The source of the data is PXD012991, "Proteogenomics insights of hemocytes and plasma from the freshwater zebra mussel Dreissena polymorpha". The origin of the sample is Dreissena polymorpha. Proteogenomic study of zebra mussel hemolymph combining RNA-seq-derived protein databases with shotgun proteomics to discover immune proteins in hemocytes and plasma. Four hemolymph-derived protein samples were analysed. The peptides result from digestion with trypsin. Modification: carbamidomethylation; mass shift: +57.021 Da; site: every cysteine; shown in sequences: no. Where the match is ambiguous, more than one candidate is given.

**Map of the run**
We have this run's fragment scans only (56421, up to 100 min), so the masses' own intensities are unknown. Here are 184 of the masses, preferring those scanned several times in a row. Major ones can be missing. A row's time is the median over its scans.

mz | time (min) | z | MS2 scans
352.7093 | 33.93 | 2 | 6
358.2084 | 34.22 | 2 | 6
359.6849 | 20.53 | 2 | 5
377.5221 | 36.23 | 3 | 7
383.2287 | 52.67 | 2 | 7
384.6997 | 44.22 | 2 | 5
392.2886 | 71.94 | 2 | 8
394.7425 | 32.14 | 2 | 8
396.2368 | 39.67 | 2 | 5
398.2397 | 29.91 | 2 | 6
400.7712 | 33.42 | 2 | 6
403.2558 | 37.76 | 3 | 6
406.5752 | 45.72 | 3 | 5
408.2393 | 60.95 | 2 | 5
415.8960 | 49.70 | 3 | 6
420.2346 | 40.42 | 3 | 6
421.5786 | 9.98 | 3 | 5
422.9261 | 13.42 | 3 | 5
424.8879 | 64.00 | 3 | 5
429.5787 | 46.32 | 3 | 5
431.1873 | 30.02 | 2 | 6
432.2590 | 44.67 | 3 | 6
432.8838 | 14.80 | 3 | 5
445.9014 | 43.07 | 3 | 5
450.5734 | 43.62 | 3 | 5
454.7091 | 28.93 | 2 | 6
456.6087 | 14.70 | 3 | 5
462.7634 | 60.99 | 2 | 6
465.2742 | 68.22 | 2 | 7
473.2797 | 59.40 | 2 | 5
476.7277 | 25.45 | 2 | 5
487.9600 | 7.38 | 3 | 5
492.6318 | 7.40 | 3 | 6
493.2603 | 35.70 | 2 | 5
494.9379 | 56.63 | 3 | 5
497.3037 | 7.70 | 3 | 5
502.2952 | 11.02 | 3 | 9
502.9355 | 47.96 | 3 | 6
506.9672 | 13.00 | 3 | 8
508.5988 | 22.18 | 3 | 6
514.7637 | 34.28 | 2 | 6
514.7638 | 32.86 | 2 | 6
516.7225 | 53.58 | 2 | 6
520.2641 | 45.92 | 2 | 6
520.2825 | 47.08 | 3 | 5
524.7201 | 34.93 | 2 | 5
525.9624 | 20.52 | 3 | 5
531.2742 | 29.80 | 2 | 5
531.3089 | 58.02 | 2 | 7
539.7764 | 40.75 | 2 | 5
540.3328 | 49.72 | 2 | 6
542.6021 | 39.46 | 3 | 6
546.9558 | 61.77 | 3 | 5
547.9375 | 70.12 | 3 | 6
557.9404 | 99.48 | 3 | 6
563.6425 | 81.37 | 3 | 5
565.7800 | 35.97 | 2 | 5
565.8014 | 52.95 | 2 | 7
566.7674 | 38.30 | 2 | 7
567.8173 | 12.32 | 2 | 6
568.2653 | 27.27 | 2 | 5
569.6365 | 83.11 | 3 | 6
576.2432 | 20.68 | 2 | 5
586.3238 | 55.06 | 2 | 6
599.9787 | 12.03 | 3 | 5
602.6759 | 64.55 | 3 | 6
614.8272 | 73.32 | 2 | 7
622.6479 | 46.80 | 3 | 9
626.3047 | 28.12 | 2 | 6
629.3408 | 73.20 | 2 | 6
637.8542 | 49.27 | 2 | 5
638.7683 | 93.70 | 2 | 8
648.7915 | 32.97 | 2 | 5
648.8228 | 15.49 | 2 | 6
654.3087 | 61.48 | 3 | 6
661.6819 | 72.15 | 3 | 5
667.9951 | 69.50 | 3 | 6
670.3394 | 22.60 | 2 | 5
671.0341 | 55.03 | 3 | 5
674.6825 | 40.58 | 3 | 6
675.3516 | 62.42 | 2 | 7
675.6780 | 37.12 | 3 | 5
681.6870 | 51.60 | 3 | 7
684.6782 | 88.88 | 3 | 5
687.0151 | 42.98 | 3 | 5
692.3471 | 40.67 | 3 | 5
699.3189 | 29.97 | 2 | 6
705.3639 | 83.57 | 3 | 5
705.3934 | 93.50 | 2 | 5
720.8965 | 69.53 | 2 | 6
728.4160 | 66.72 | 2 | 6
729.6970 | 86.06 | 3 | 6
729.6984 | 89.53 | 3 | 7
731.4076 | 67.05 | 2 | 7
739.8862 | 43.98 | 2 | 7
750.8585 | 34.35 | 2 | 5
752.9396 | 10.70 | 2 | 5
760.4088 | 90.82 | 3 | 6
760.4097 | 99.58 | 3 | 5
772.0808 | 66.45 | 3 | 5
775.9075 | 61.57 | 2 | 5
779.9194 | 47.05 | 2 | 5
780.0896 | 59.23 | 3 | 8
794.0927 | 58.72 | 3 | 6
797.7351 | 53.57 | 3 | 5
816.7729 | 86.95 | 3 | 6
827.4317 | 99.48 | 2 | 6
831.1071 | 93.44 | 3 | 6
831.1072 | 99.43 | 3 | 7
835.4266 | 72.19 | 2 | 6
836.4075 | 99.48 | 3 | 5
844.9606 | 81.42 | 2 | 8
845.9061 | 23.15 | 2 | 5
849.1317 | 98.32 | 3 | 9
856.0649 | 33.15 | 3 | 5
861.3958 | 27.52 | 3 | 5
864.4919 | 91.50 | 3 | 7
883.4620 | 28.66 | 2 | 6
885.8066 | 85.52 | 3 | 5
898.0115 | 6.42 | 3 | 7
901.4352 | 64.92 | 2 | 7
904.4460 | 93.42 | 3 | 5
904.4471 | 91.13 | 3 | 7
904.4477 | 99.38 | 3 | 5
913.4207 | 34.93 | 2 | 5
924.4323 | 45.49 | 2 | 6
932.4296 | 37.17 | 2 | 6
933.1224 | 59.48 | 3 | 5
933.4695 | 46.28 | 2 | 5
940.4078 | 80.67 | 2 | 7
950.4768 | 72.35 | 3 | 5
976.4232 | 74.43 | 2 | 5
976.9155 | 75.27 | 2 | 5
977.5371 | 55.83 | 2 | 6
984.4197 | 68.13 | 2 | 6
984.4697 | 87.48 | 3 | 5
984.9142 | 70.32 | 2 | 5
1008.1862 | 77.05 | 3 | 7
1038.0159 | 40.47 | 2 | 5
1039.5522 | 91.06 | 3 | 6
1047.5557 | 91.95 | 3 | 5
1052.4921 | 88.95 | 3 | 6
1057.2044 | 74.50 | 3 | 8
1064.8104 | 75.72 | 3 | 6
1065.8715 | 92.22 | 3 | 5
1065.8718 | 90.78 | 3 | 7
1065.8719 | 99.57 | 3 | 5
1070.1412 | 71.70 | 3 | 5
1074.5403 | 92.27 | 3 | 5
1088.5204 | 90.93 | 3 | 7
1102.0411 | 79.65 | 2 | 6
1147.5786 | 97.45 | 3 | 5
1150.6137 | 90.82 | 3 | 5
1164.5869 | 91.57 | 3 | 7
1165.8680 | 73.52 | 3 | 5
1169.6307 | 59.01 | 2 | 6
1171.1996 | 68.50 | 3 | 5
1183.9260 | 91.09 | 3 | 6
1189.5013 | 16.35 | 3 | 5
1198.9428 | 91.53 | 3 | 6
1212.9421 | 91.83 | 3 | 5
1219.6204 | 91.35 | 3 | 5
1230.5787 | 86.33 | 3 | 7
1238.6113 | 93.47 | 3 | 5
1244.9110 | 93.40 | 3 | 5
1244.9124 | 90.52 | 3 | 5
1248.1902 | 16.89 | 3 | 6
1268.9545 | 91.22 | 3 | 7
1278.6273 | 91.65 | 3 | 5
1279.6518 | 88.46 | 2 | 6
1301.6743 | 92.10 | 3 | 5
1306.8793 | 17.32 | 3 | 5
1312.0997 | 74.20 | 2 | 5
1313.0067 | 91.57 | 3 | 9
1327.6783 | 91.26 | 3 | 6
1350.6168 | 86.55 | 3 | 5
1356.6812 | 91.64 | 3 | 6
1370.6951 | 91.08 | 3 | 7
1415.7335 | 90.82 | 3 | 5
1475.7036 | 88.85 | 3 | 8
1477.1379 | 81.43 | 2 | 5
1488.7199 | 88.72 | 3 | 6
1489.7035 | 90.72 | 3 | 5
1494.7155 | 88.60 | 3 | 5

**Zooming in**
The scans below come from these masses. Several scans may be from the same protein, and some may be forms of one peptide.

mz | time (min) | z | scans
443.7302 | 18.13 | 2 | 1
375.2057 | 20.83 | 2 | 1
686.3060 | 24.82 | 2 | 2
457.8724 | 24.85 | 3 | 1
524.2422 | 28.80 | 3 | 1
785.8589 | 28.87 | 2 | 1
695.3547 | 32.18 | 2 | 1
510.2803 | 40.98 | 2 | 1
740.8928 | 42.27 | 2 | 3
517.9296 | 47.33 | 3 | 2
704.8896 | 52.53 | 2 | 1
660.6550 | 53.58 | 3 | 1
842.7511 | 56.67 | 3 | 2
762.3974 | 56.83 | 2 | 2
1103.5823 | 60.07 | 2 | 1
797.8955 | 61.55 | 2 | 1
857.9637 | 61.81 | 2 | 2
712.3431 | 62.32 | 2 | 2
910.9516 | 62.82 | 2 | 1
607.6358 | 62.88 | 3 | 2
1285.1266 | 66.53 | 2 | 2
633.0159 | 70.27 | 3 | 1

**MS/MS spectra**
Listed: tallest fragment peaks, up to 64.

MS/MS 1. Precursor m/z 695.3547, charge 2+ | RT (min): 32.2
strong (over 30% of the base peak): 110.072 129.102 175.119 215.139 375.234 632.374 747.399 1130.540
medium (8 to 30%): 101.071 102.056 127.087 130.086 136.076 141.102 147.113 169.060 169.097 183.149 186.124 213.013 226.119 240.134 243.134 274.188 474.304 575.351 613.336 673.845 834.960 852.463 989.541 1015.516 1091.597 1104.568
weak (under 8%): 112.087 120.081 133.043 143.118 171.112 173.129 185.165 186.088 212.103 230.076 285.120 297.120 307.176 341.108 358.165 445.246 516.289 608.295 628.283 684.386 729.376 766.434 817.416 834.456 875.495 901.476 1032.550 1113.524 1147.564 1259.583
Possible identities: {"IEDNK[Carbamyl]DGTVTVR": "85%"}
Source protein: Uncharacterized protein (DPMN_118122, A0A9D4JN80)
Fragment matches: imm. E at 102.056, imm. R-NH3 at 112.087, y1 at 175.119, a2 at 215.139, internal DN at 230.076, b2 at 243.134, y2 at 274.188, b3 at 358.165, y3 at 375.234, y4 at 474.304, y5 at 575.351, b11++ at 608.295, y6 at 632.374, y7 at 747.399, y8-NH3 at 901.476, y9-NH3 at 1015.516, y9 at 1032.550, y10-NH3 at 1130.540, y10 at 1147.564, y11-NH3 at 1259.583

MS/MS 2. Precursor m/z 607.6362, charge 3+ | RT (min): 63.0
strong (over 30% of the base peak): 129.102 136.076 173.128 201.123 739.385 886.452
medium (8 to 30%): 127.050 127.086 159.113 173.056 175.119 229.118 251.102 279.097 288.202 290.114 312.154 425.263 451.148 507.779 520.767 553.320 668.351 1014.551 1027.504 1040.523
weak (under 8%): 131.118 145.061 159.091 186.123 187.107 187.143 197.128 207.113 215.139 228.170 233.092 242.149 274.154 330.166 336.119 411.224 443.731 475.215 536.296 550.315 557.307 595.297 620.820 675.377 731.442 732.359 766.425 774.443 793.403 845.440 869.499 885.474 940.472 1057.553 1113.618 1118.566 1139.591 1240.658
Possible identities: no confident match

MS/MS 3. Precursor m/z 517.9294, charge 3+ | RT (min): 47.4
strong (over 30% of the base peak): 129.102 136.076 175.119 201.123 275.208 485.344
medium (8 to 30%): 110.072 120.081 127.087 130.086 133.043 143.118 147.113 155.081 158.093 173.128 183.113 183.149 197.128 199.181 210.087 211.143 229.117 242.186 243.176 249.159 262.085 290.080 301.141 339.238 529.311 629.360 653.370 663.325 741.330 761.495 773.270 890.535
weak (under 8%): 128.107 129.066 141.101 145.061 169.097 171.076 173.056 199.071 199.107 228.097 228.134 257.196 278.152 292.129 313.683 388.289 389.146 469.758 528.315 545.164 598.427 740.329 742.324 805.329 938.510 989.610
Possible identities: {"DGTCEVEYIPIKK": "99%"}
Source protein: Uncharacterized protein (DPMN_118122, A0A9D4JN80)
Fragment matches: y1-H2O at 129.102, y1-NH3 at 130.086, imm. C(cam) at 133.043, imm. Y at 136.076, a2 at 145.061, y1 at 147.113, b2 at 173.056, y4++ at 243.176, y2-H2O at 257.196, y2 at 275.208, internal PIK at 339.238, y3 at 388.289, internal CEV at 389.146, y4 at 485.344, b5-H2O at 545.164, y5 at 598.427, y6 at 761.495, b7-H2O at 773.270, y7 at 890.535, y8 at 989.610

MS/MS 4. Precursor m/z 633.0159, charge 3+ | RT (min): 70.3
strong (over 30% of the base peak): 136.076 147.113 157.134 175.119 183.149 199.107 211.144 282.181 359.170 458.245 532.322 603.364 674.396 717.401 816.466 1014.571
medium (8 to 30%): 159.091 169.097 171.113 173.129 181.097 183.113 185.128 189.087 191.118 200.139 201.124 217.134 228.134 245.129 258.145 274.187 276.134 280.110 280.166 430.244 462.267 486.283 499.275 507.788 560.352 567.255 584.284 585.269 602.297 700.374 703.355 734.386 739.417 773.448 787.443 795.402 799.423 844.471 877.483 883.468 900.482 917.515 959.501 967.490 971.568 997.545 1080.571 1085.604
Possible identities: {"GSPFNVPIAPTVNASK[Carbamyl]VR": "90%"}
Source protein: Uncharacterized protein (DPMN_118122, A0A9D4JN80)
Fragment matches: y1 at 175.119, y2 at 274.187, internal PIA at 282.181, internal PFN at 359.170, y9-NH3++ at 499.275, y9++ at 507.788, y4 at 532.322, b6-H2O at 584.284, b6-NH3 at 585.269, b6 at 602.297, y5 at 603.364, y6-NH3 at 700.374, y6 at 717.401, b8-NH3 at 795.402, y7 at 816.466, b9 at 883.468, y8-NH3 at 900.482, y8 at 917.515, y9-NH3 at 997.545, y9 at 1014.571, y10 at 1085.604

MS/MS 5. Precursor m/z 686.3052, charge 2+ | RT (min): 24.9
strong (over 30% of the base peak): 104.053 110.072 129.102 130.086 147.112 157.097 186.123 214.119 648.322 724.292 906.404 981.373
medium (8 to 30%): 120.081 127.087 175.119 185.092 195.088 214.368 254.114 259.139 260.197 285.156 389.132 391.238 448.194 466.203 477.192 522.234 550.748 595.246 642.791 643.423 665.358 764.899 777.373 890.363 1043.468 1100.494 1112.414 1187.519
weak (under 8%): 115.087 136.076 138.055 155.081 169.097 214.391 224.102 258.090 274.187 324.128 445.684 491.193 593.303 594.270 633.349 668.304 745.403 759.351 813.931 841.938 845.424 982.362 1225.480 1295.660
Possible identities: {"SPSGHEEPCMLK": "99%"}
Source protein: Uncharacterized protein (DPMN_118122, A0A9D4JN80)
Fragment matches: imm. M at 104.053, imm. H at 110.072, y1-H2O at 129.102, y1-NH3 at 130.086, y1 at 147.112, a2 at 157.097, b2 at 185.092, internal GH at 195.088, b3-H2O at 254.114, internal PC at 258.090, y2 at 260.197, internal GHE at 324.128, internal PCM at 389.132, y3 at 391.238, b5-H2O at 448.194, b5 at 466.203, b9++ at 491.193, y8++ at 522.234, y9++ at 550.748, y10++ at 594.270, b6 at 595.246, y11++ at 642.791, y5 at 648.322, b7 at 724.292, y6-H2O at 759.351, y6 at 777.373, y7 at 906.404, b9 at 981.373, y8 at 1043.468, y9 at 1100.494, b10 at 1112.414, y10 at 1187.519

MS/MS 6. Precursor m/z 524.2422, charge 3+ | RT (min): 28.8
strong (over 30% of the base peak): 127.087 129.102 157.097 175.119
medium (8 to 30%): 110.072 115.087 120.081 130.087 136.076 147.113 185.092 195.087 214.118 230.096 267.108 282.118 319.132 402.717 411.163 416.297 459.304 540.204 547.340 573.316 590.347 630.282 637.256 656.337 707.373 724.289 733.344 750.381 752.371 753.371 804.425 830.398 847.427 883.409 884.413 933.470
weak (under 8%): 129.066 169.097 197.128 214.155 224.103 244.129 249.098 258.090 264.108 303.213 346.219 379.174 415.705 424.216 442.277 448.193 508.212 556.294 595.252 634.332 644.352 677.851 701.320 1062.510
Against scan 5, this peptide measures about 199.11 Da heavier. Recurring here: that scan's b2, b6 and b7. Shifted by that mass: scan 5's y1 to 346.219 (y2 here), y2 to 459.304 (y3 here), y3 to 590.347 (y4 here), y5 to 847.427 (y6 here).
Possible identities: {"SPSGHEEPCMLK[Carbamyl]R": "90%"}
Source protein: Uncharacterized protein (DPMN_118122, A0A9D4JN80)
Fragment matches: imm. H at 110.072, a2 at 157.097, y1 at 175.119, b2 at 185.092, a3 at 244.129, internal SGH-H2O at 264.108, internal SGH at 282.118, y2 at 346.219, internal PSGH at 379.174, internal SGHE at 411.163, y6-NH3++ at 415.705, y6++ at 424.216, y3-NH3 at 442.277, b5-H2O at 448.193, y3 at 459.304, internal PSGHE at 508.212, y4-NH3 at 573.316, y4 at 590.347, b6 at 595.252, internal PSGHEE at 637.256, b7 at 724.289, y5-NH3 at 733.344, y5 at 750.381, y6-NH3 at 830.398, y6 at 847.427

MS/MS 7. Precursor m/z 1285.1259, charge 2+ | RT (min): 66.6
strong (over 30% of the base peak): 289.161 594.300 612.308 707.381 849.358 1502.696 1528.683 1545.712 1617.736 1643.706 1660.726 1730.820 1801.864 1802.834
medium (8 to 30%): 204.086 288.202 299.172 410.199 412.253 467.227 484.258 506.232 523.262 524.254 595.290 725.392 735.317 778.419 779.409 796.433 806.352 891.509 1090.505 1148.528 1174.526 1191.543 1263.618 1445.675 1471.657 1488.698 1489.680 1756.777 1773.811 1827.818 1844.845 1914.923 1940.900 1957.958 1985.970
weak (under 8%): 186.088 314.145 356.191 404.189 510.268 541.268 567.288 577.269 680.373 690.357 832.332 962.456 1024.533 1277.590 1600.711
Possible identities: {"GAGQGGLALAIDGPAETQINCK[Carbamyl]DNR": "90%"}
Source protein: Uncharacterized protein (DPMN_118122, A0A9D4JN80)
Fragment matches: b3 at 186.088, y2 at 289.161, internal GGLA at 299.172, b4 at 314.145, internal QIN at 356.191, y3 at 404.189, b7-H2O at 523.262, b7-NH3 at 524.254, b7 at 541.268, b8-H2O at 594.300, b8-NH3 at 595.290, b8 at 612.308, b9-H2O at 707.381, b9 at 725.392, y5 at 735.317, b10-H2O at 778.419, b10-NH3 at 779.409, b10 at 796.433, y6-NH3 at 832.332, y6 at 849.358, b11-H2O at 891.509, y7 at 962.456, b12 at 1024.533, y8 at 1090.505, y9-NH3 at 1174.526, y9 at 1191.543, y12-NH3 at 1471.657, y12 at 1488.698, y13-NH3 at 1528.683, y13 at 1545.712, y14-NH3 at 1643.706, y14 at 1660.726, y15-NH3 at 1756.777, y15 at 1773.811, y16-NH3 at 1827.818, y16 at 1844.845, y17-NH3 at 1940.900, y17 at 1957.958

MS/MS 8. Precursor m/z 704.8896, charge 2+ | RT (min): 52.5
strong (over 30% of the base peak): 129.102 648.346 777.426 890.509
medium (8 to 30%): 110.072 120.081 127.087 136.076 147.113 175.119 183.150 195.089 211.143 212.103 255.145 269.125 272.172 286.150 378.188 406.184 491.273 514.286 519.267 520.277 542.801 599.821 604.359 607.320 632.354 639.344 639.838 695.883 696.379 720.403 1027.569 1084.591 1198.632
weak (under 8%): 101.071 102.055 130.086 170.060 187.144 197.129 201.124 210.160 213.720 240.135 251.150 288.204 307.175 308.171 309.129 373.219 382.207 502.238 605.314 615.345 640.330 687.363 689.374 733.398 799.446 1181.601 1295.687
Possible identities: {"LPNGHLGISFTPR": "99%"}
Source protein: Uncharacterized protein (DPMN_118122, A0A9D4JN80)
Fragment matches: imm. H at 110.072, imm. F at 120.081, y1 at 175.119, a2 at 183.150, internal GH at 195.089, internal IS at 201.124, b2 at 211.143, internal PN at 212.103, internal HL at 251.150, y2-NH3 at 255.145, internal PNG at 269.125, y2 at 272.172, b3-H2O at 307.175, internal GHL at 308.171, internal NGH at 309.129, y3 at 373.219, b4 at 382.207, internal PNGH at 406.184, a5 at 491.273, b5-NH3 at 502.238, y9++ at 514.286, b5 at 519.267, y10++ at 542.801, y11++ at 599.821, a6 at 604.359, y5 at 607.320, b6 at 632.354, y12-H2O++ at 639.344, y12-NH3++ at 639.838, y12++ at 648.346, b7 at 689.374, p-H2O++ at 695.883, p-NH3++ at 696.379, y6 at 720.403, y7 at 777.426, y8 at 890.509, y9 at 1027.569, y10 at 1084.591, y11-NH3 at 1181.601, y11 at 1198.632, y12 at 1295.687

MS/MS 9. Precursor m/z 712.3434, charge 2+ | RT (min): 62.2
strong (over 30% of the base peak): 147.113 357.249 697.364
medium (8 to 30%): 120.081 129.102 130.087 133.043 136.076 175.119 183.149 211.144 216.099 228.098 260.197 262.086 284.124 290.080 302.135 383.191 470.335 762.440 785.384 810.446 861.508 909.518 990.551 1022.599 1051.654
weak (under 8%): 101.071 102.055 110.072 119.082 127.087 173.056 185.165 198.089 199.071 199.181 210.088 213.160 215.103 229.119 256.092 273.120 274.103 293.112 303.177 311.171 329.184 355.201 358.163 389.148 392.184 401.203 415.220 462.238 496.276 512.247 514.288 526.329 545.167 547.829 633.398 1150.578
Relative to scan 3, the neutral mass is about 128.09 Da lighter. Shared peaks include scan 3's b2 and y1. Shifted by that mass: scan 3's y3 to 260.197 (y2 here), y4 to 357.249 (y3 here), y5 to 470.335 (y4 here), y6 to 633.398 (y5 here), y7 to 762.440 (y6 here).
Possible identities: {"DGTCEVEYIPIK": "99%"}
Source protein: Uncharacterized protein (DPMN_118122, A0A9D4JN80)
Fragment matches: imm. E at 102.055, y1-H2O at 129.102, y1-NH3 at 130.087, imm. C(cam) at 133.043, imm. Y at 136.076, y1 at 147.113, b2 at 173.056, b3-H2O at 256.092, y2 at 260.197, b3 at 274.103, y3 at 357.249, internal EVE at 358.163, internal CEV at 389.148, internal VEY at 392.184, y4 at 470.335, b5-H2O at 545.167, y5 at 633.398, y6 at 762.440, y7 at 861.508, y8 at 990.551, y9 at 1150.578

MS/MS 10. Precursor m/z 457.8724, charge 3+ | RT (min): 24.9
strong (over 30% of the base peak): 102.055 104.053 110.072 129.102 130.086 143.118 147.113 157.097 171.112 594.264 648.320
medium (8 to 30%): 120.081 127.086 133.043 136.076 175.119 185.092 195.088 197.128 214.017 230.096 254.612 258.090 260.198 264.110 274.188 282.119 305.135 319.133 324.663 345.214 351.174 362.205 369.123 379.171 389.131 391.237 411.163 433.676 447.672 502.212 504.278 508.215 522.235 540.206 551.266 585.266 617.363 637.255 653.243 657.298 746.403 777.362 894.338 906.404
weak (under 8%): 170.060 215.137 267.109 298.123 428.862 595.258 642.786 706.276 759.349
Same neutral mass as scan 5, in a different charge state and at about the same time. The peaks in common include scan 5's y2, y3, y5, y6, y7, y8++, y10++ and y11++.
Possible identities: {"SPSGHEEPCMLK": "99%"}
Source protein: Uncharacterized protein (DPMN_118122, A0A9D4JN80)
Fragment matches: imm. E at 102.055, imm. M at 104.053, imm. H at 110.072, y1-H2O at 129.102, y1-NH3 at 130.086, imm. C(cam) at 133.043, y1 at 147.113, a2 at 157.097, b2 at 185.092, y2 at 260.198, internal SGH-H2O at 264.110, internal SGH at 282.119, b6++ at 298.123, y5++ at 324.663, internal PSGH at 379.171, internal PCM at 389.131, y3 at 391.237, internal SGHE at 411.163, y11+++ at 428.862, internal PCML at 502.212, internal PSGHE at 508.215, y8++ at 522.235, y4 at 551.266, y10++ at 594.264, internal PSGHEE at 637.255, y11++ at 642.786, y5 at 648.320, b7-H2O at 706.276, y6-H2O at 759.349, y6 at 777.362, y7 at 906.404
Further peaks fit a co-eluting peptide: AVELAANTK (2+), giving b2 at 171.112, y3 at 362.205, y5 at 504.278, y6 at 617.363, y7 at 746.403

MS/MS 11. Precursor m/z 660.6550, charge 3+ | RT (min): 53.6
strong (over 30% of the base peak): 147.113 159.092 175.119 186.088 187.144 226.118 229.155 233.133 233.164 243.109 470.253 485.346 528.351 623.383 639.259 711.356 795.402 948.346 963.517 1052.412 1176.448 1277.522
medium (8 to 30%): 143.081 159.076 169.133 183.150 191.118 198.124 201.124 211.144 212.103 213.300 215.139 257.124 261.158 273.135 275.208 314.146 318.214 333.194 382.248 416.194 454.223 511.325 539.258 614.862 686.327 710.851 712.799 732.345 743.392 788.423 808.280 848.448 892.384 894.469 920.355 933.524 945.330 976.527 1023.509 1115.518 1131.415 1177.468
Possible identities: {"DNRDGTCEVEYIPIK[Carbamyl]K": "35%"}
Source protein: Uncharacterized protein (DPMN_118122, A0A9D4JN80), if the peptide is right
Fragment matches: y1 at 147.113, y2 at 318.214, y4-NH3 at 511.325, y4 at 528.351, a8 at 920.355, b8 at 948.346, b10 at 1176.448

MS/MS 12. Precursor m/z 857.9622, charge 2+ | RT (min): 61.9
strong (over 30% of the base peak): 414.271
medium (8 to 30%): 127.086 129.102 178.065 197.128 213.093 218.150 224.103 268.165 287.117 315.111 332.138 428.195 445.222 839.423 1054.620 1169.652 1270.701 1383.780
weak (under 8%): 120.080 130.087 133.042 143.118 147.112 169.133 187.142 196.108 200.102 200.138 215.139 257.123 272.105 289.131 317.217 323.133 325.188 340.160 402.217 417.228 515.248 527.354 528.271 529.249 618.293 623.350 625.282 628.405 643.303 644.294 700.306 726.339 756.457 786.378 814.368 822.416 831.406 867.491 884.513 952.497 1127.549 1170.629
Possible identities: {"CK[Carbamyl]ITDGLQQTIPVAK": "85%", "[Carbamyl]-CKITDGLQQTIPVAK": "5%"}
Too few site-determining ions to place the modification firmly.
Source protein: Uncharacterized protein (DPMN_118122, A0A9D4JN80)
Fragment matches for the first candidate: y1-H2O at 129.102, y1-NH3 at 130.087, a1 at 133.042, y1 at 147.112, internal PV-CO at 169.133, internal IT-CO at 187.142, internal PV at 197.128, y2-H2O at 200.138, internal IT at 215.139, y2 at 218.150, internal QQ at 257.123, internal PVA at 268.165, b2-NH3 at 315.111, y3 at 317.217, b2 at 332.138, y4 at 414.271, a3 at 417.228, b3-NH3 at 428.195, b3 at 445.222, y5 at 527.354, b4-NH3 at 529.249, y6 at 628.405, b6-H2O at 700.306, y7 at 756.457, b7-NH3 at 814.368, b7 at 831.406, y8-NH3 at 867.491, y8 at 884.513, y10 at 1054.620, y11 at 1169.652, y12 at 1270.701, y13 at 1383.780

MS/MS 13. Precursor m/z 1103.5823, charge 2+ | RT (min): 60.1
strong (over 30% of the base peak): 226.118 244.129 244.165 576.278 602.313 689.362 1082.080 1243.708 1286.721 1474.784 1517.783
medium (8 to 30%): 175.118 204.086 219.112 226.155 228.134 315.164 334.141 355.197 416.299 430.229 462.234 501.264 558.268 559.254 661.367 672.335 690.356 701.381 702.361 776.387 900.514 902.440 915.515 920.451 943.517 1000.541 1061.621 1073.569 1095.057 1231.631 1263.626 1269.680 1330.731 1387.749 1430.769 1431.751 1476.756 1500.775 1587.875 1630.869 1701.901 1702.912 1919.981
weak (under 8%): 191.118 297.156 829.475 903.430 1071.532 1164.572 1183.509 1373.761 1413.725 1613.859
Possible identities: {"FADKNISGSPFVAK[Carbamyl]VTAGEPK": "85%"}
Source protein: Uncharacterized protein (DPMN_118122, A0A9D4JN80)
Fragment matches: a2 at 191.118, b2 at 219.112, y2-H2O at 226.155, internal NI at 228.134, internal DK at 244.129, y2 at 244.165, internal ADK at 315.164, b3 at 334.141, y3-H2O at 355.197, y4 at 430.229, b4 at 462.234, y5 at 501.264, b5-H2O at 558.268, b5-NH3 at 559.254, b5 at 576.278, y6 at 602.313, a6 at 661.367, b6-NH3 at 672.335, b6 at 689.362, y7 at 701.381, b7 at 776.387, b9-H2O at 902.440, b9-NH3 at 903.430, b9 at 920.451, y9 at 943.517, p-NH3++ at 1095.057, b11 at 1164.572, b12 at 1263.626, y12-NH3 at 1269.680, y12 at 1286.721, y13 at 1373.761, y14-NH3 at 1413.725, y14 at 1430.769, y15-NH3 at 1500.775, y15 at 1517.783, y16-NH3 at 1613.859, y16 at 1630.869

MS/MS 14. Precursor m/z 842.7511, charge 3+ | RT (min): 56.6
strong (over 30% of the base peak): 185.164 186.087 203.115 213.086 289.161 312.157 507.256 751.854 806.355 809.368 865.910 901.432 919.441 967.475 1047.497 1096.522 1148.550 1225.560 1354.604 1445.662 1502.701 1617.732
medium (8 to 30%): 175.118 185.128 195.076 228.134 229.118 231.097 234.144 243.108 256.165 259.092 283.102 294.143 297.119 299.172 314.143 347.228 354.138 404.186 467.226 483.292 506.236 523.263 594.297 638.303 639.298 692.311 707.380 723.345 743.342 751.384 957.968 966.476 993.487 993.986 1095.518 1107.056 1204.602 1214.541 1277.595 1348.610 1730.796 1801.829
Relative to scan 7, this peptide measures about 43.01 Da lighter. Shared peaks include scan 7's b3, b4, y2 and y3. Shifted by that mass: that scan's y5 to 692.311, y6 to 806.355, y7 to 919.441, y8 to 1047.497, y9 to 1148.550.
Possible identities: {"GAGQGGLALAIDGPAETQINCKDNR": "99%"}
Source protein: Uncharacterized protein (DPMN_118122, A0A9D4JN80)
Fragment matches: y1 at 175.118, internal LA at 185.128, b3 at 186.087, internal IN at 228.134, internal ID at 229.118, internal GQG at 243.108, internal ALA at 256.165, y2 at 289.161, b4-NH3 at 297.119, internal GGLA at 299.172, b4 at 314.143, b5-NH3 at 354.138, y3 at 404.186, b7-H2O at 523.263, b8-H2O at 594.297, y10++ at 639.298, y5 at 692.311, b9-H2O at 707.380, y12++ at 723.345, y13-NH3++ at 743.342, y13++ at 751.854, y6 at 806.355, y14++ at 809.368, y15++ at 865.910, y16++ at 901.432, y7 at 919.441, y17++ at 957.968, y18++ at 993.487, y18++ 13C at 993.986, y8 at 1047.497, y21++ at 1107.056, y9 at 1148.550, y10 at 1277.595, y11 at 1348.610, y12 at 1445.662, y13 at 1502.701, y14 at 1617.732, y15 at 1730.796, y16 at 1801.829
Further peaks fit a co-eluting peptide: ETVEEESQIMCLSK (2+), giving b2 at 231.097, y2 at 234.144, y3 at 347.228, y4 at 507.256, y5 at 638.303, y6 at 751.384, y8 at 966.476, y9 at 1095.518

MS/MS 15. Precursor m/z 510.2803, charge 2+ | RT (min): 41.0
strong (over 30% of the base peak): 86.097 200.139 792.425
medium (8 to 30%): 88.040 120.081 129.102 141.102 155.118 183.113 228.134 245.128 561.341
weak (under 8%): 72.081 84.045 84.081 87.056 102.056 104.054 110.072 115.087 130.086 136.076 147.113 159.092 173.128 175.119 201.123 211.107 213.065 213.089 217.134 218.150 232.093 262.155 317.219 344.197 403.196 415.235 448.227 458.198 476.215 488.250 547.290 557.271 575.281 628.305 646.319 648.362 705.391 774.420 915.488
Possible identities: {"NISGSPFVAK": "99%"}
Source protein: Uncharacterized protein (DPMN_118122, A0A9D4JN80)
Fragment matches: imm. V at 72.081, imm. K-NH3 at 84.081, imm. L/I at 86.097, a1 at 87.056, imm. F at 120.081, y1-H2O at 129.102, y1-NH3 at 130.086, y1 at 147.113, a2 at 200.139, y2-NH3 at 201.123, b2-NH3 at 211.107, internal PF-CO at 217.134, y2 at 218.150, b2 at 228.134, internal SGS at 232.093, internal PF at 245.128, y3 at 317.219, y7-H2O++ at 344.197, internal PFVA at 415.235, y5 at 561.341, y7 at 705.391, y8-H2O at 774.420, y8 at 792.425

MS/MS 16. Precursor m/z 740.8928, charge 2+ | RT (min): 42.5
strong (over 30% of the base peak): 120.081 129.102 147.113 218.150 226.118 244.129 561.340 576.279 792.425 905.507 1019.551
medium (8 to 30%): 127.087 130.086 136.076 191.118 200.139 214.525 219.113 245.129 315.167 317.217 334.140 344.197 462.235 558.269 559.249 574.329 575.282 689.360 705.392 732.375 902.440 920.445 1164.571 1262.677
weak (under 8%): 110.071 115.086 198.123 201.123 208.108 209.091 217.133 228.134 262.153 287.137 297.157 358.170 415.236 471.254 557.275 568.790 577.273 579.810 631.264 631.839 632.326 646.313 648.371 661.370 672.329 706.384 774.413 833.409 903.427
Against scan 15, this peptide measures about 461.22 Da heavier. Recurring here: scan 15's y1, y2, y3, y5, y7 and y8. Shifted by that mass: scan 15's b2 to 689.360 (b6 here).
Possible identities: {"FADKNISGSPFVAK": "99%"}
Source protein: Uncharacterized protein (DPMN_118122, A0A9D4JN80)
Fragment matches: imm. F at 120.081, y1-H2O at 129.102, y1-NH3 at 130.086, y1 at 147.113, a2 at 191.118, y2-H2O at 200.139, y2-NH3 at 201.123, internal PF-CO at 217.133, y2 at 218.150, b2 at 219.113, internal NI at 228.134, internal DK at 244.129, internal PF at 245.129, internal ADK at 315.167, y3 at 317.217, b3 at 334.140, y7-H2O++ at 344.197, internal DKN at 358.170, internal PFVA at 415.236, b4 at 462.235, internal DKNI at 471.254, b5-H2O at 558.269, b5-NH3 at 559.249, y5 at 561.340, y11++ at 574.329, b5 at 576.279, y12++ at 631.839, b12++ at 632.326, y6 at 648.371, a6 at 661.370, b6-NH3 at 672.329, b6 at 689.360, y7 at 705.392, p-NH3++ at 732.375, y8-H2O at 774.413, y8 at 792.425, b8 at 833.409, b9-H2O at 902.440, b9-NH3 at 903.427, y9 at 905.507, b9 at 920.445, y10 at 1019.551, b11 at 1164.571, y12 at 1262.677

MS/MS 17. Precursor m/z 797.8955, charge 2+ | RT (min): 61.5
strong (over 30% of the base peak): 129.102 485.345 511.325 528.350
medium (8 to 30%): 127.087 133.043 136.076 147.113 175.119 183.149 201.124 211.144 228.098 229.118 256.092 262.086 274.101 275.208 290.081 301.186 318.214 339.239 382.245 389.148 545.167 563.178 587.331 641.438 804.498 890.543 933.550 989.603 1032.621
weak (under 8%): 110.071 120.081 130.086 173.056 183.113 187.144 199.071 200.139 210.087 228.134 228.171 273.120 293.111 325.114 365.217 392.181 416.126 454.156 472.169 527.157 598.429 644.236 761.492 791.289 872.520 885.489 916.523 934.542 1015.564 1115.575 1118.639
Compared with scan 3, this peptide measures about 43.01 Da heavier. Shared peaks include that scan's b2 and y1. Shifted by that mass: that scan's y2 to 318.214, y4 to 528.350, y5 to 641.438, y6 to 804.498, y7 to 933.550.
Possible identities: {"DGTCEVEYIPIK[Carbamyl]K": "85%"}
Source protein: Uncharacterized protein (DPMN_118122, A0A9D4JN80)
Fragment matches: y1-H2O at 129.102, y1-NH3 at 130.086, imm. C(cam) at 133.043, imm. Y at 136.076, y1 at 147.113, b2 at 173.056, internal IP-CO at 183.149, internal EV-CO at 201.124, internal IP at 211.144, internal EV at 229.118, b3-H2O at 256.092, internal TC at 262.086, b3 at 274.101, internal CE at 290.081, internal EY at 293.111, y2-NH3 at 301.186, y2 at 318.214, internal PIK[Carbamyl] at 382.245, internal CEV at 389.148, internal VEY at 392.181, b4-H2O at 416.126, y4-NH3 at 511.325, y4 at 528.350, b5-H2O at 545.167, b5 at 563.178, y5 at 641.438, b6-H2O at 644.236, b7 at 791.289, y6 at 804.498, y7-NH3 at 916.523, y7 at 933.550, y8 at 1032.621

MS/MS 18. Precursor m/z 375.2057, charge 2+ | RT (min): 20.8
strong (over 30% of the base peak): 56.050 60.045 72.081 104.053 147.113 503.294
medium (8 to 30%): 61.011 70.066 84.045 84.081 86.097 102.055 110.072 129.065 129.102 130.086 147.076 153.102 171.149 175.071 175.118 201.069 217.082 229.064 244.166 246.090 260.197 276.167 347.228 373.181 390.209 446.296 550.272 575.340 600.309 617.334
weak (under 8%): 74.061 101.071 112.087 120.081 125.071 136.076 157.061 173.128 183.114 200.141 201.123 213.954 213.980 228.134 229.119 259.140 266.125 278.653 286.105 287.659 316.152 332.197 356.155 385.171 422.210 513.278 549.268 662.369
Possible identities: {"SSEVSLK": "99%"}
Source protein: Uncharacterized protein (DPMN_118122, A0A9D4JN80)
Fragment matches: a1 at 60.045, imm. V at 72.081, imm. E-H2O at 84.045, imm. K-NH3 at 84.081, imm. L/I at 86.097, imm. E at 102.055, y1-H2O at 129.102, y1-NH3 at 130.086, a2 at 147.076, y1 at 147.113, b2-H2O at 157.061, b2 at 175.071, y2 at 260.197, b3-H2O at 286.105, internal SEV at 316.152, y3 at 347.228, b4-H2O at 385.171, y4 at 446.296, y5 at 575.340, y6 at 662.369

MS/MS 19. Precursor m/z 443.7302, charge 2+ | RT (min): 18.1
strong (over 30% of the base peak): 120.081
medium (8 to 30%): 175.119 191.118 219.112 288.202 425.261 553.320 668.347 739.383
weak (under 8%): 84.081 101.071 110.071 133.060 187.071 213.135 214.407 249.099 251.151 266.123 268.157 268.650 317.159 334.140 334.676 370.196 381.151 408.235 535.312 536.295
Possible identities: {"FADQHIR": "99%"}
Source protein: Uncharacterized protein (DPMN_118122, A0A9D4JN80)
Fragment matches: imm. Q at 101.071, imm. H at 110.071, imm. F at 120.081, y1 at 175.119, internal AD at 187.071, a2 at 191.118, b2 at 219.112, internal HI at 251.151, internal QH at 266.123, y4-NH3++ at 268.650, y2 at 288.202, b3 at 334.140, y5++ at 334.676, y6++ at 370.196, internal DQH at 381.151, y3-NH3 at 408.235, y3 at 425.261, y4-H2O at 535.312, y4-NH3 at 536.295, y4 at 553.320, y5 at 668.347, y6 at 739.383

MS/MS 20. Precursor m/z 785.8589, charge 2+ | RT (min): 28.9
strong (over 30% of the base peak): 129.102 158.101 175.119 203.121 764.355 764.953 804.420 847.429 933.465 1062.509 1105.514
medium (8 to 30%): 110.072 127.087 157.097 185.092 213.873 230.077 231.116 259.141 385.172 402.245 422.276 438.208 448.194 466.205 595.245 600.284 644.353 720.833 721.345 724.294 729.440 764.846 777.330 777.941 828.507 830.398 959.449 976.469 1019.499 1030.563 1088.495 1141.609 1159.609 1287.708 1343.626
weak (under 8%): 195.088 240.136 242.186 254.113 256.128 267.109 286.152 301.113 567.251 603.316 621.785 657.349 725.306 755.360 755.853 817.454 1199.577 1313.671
Same neutral mass as scan 6, at another charge and at about the same time. Shared peaks include that scan's b2, b6, b7, y1 and y6.
Possible identities: {"SPSGHEEPCMLK[Carbamyl]R": "85%"}
Source protein: Uncharacterized protein (DPMN_118122, A0A9D4JN80)
Fragment matches: imm. H at 110.072, a2 at 157.097, y1 at 175.119, b2 at 185.092, b3-H2O at 254.113, a5 at 438.208, b5-H2O at 448.194, b5 at 466.205, a6 at 567.251, b6 at 595.245, y9++ at 621.785, b7 at 724.294, y6-NH3 at 830.398, y6 at 847.429, y7-NH3 at 959.449, y7 at 976.469, y8-NH3 at 1088.495, y8 at 1105.514

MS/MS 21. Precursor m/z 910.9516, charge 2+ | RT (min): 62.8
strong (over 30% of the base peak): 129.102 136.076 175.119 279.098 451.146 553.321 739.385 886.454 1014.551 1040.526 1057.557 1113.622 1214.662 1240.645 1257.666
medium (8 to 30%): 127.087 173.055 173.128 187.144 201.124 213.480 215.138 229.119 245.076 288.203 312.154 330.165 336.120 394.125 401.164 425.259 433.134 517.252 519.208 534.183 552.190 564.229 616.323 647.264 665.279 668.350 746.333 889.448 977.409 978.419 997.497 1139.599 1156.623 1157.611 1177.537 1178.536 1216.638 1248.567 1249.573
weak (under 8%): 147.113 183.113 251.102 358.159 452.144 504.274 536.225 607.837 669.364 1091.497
Against scan 19, this peptide measures about 934.44 Da heavier. Shared peaks include scan 19's y1, y2, y3, y4, y5 and y6.
Possible identities: {"GDYDITVK[Carbamyl]FADQHIR": "90%"}
Source protein: Uncharacterized protein (DPMN_118122, A0A9D4JN80)
Fragment matches: imm. Y at 136.076, b2 at 173.055, internal TV-CO at 173.128, y1 at 175.119, internal TV-H2O at 183.113, internal IT-CO at 187.144, internal TV at 201.124, internal IT at 215.138, internal DI at 229.119, internal DY-CO at 251.102, internal DY at 279.098, y2 at 288.203, internal DIT-H2O at 312.154, internal DIT at 330.165, b3 at 336.120, internal DYD at 394.125, y3 at 425.259, b4-H2O at 433.134, b4 at 451.146, y4 at 553.321, b5 at 564.229, b6-H2O at 647.264, b6 at 665.279, y5 at 668.350, y6 at 739.385, b7-H2O at 746.333, y7 at 886.454, y8-NH3 at 1040.526, y8 at 1057.557, y9-NH3 at 1139.599, y9 at 1156.623, y10-NH3 at 1240.645, y10 at 1257.666

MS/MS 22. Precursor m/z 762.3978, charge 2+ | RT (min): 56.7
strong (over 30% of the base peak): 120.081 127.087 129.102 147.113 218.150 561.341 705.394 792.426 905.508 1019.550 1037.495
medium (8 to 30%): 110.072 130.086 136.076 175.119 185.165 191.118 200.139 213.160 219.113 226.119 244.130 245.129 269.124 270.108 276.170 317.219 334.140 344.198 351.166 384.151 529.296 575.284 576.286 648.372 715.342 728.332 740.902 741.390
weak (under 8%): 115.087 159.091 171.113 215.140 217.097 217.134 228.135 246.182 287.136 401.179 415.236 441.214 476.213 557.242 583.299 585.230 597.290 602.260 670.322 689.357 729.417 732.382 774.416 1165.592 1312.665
Relative to scan 16, this peptide measures about 43.01 Da heavier. Recurring here: scan 16's y2, y3, y5, y6, y7, y8, y9 and y10.
Possible identities: {"FADK[Carbamyl]NISGSPFVAK": "90%"}
Source protein: Uncharacterized protein (DPMN_118122, A0A9D4JN80)
Fragment matches: imm. F at 120.081, y1-H2O at 129.102, y1-NH3 at 130.086, y1 at 147.113, internal VA at 171.113, a2 at 191.118, y2-H2O at 200.139, internal PF-CO at 217.134, y2 at 218.150, b2 at 219.113, internal NI at 228.135, internal PF at 245.129, internal DK[Carbamyl] at 287.136, y3 at 317.219, b3 at 334.140, y7-H2O++ at 344.198, internal DK[Carbamyl]N at 401.179, internal PFVA at 415.236, y5 at 561.341, b5-NH3 at 602.260, y6 at 648.372, y7 at 705.394, b6-NH3 at 715.342, y8-H2O at 774.416, y8 at 792.426, y9 at 905.508, y10 at 1019.550

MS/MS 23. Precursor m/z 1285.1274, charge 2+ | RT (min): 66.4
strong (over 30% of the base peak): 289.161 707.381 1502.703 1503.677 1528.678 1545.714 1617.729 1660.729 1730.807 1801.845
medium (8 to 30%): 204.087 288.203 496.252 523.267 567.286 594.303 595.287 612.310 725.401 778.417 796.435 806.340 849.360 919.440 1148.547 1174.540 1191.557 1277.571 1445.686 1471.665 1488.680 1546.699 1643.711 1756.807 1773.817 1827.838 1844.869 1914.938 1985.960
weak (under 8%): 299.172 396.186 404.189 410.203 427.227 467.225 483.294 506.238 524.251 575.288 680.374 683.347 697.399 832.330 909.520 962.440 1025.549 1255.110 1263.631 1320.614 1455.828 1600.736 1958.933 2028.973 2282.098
Same precursor as scan 7 and at about the same time. The peaks in common include scan 7's y6, y7, y9, y12, y13, y14, y15 and y16.
Possible identities: {"GAGQGGLALAIDGPAETQINCK[Carbamyl]DNR": "90%"}
Source protein: Uncharacterized protein (DPMN_118122, A0A9D4JN80)
Fragment matches: y2 at 289.161, internal GGLA at 299.172, y3 at 404.189, b7-H2O at 523.267, b7-NH3 at 524.251, y4 at 575.288, b8-H2O at 594.303, b8-NH3 at 595.287, b8 at 612.310, a9 at 697.399, b9-H2O at 707.381, b9 at 725.401, b10-H2O at 778.417, b10 at 796.435, y6-NH3 at 832.330, y6 at 849.360, b11 at 909.520, y7 at 962.440, y9-NH3 at 1174.540, y9 at 1191.557, y10 at 1320.614, y12-NH3 at 1471.665, y12 at 1488.680, y13-NH3 at 1528.678, y13 at 1545.714, y14-NH3 at 1643.711, y14 at 1660.729, y15-NH3 at 1756.807, y15 at 1773.817, y16-NH3 at 1827.838, y16 at 1844.869, y18 at 2028.973

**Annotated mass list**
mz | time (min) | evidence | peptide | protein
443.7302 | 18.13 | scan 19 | FADQHIR | Uncharacterized protein (A0A9D4JN80)
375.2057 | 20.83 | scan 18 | SSEVSLK | Uncharacterized protein (A0A9D4JN80)
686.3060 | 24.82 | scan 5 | SPSGHEEPCMLK | Uncharacterized protein (A0A9D4JN80)
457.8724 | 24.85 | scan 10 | SPSGHEEPCMLK | Uncharacterized protein (A0A9D4JN80)
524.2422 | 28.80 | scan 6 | SPSGHEEPCMLK[Carbamyl]R | Uncharacterized protein (A0A9D4JN80)
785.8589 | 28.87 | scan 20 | SPSGHEEPCMLK[Carbamyl]R | Uncharacterized protein (A0A9D4JN80)
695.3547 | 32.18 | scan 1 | IEDNK[Carbamyl]DGTVTVR | Uncharacterized protein (A0A9D4JN80)
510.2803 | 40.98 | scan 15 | NISGSPFVAK | Uncharacterized protein (A0A9D4JN80)
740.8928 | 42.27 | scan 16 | FADKNISGSPFVAK | Uncharacterized protein (A0A9D4JN80)
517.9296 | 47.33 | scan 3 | DGTCEVEYIPIKK | Uncharacterized protein (A0A9D4JN80)
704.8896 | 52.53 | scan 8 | LPNGHLGISFTPR | Uncharacterized protein (A0A9D4JN80)
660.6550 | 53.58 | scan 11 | DNRDGTCEVEYIPIK[Carbamyl]K (only a guess) | Uncharacterized protein (A0A9D4JN80), if the peptide is right
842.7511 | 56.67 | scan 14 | GAGQGGLALAIDGPAETQINCKDNR | Uncharacterized protein (A0A9D4JN80)
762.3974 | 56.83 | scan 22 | FADK[Carbamyl]NISGSPFVAK | Uncharacterized protein (A0A9D4JN80)
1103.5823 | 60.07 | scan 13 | FADKNISGSPFVAK[Carbamyl]VTAGEPK | Uncharacterized protein (A0A9D4JN80)
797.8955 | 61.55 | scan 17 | DGTCEVEYIPIK[Carbamyl]K | Uncharacterized protein (A0A9D4JN80)
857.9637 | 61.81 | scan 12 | CK[Carbamyl]ITDGLQQTIPVAK (site uncertain) | Uncharacterized protein (A0A9D4JN80)
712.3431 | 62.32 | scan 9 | DGTCEVEYIPIK | Uncharacterized protein (A0A9D4JN80)
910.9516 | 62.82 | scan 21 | GDYDITVK[Carbamyl]FADQHIR | Uncharacterized protein (A0A9D4JN80)
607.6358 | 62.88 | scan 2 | unknown | -
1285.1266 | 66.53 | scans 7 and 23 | GAGQGGLALAIDGPAETQINCK[Carbamyl]DNR | Uncharacterized protein (A0A9D4JN80)
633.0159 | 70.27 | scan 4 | GSPFNVPIAPTVNASK[Carbamyl]VR | Uncharacterized protein (A0A9D4JN80)

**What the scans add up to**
- Scans 1, 3, 4, 5, 6, 7, 8, 9, 10, 12, 13, 14, 15, 16, 17, 18, 19, 20, 21, 22 and 23: 15 peptides of Uncharacterized protein (DPMN_118122, A0A9D4JN80). These scans cover residues 2611-2681, 2874-2888, 3015-3026, 3133-3153, 3161-3167 and 3182-3207 of its 3838 residues. Scan 11 may belong here too.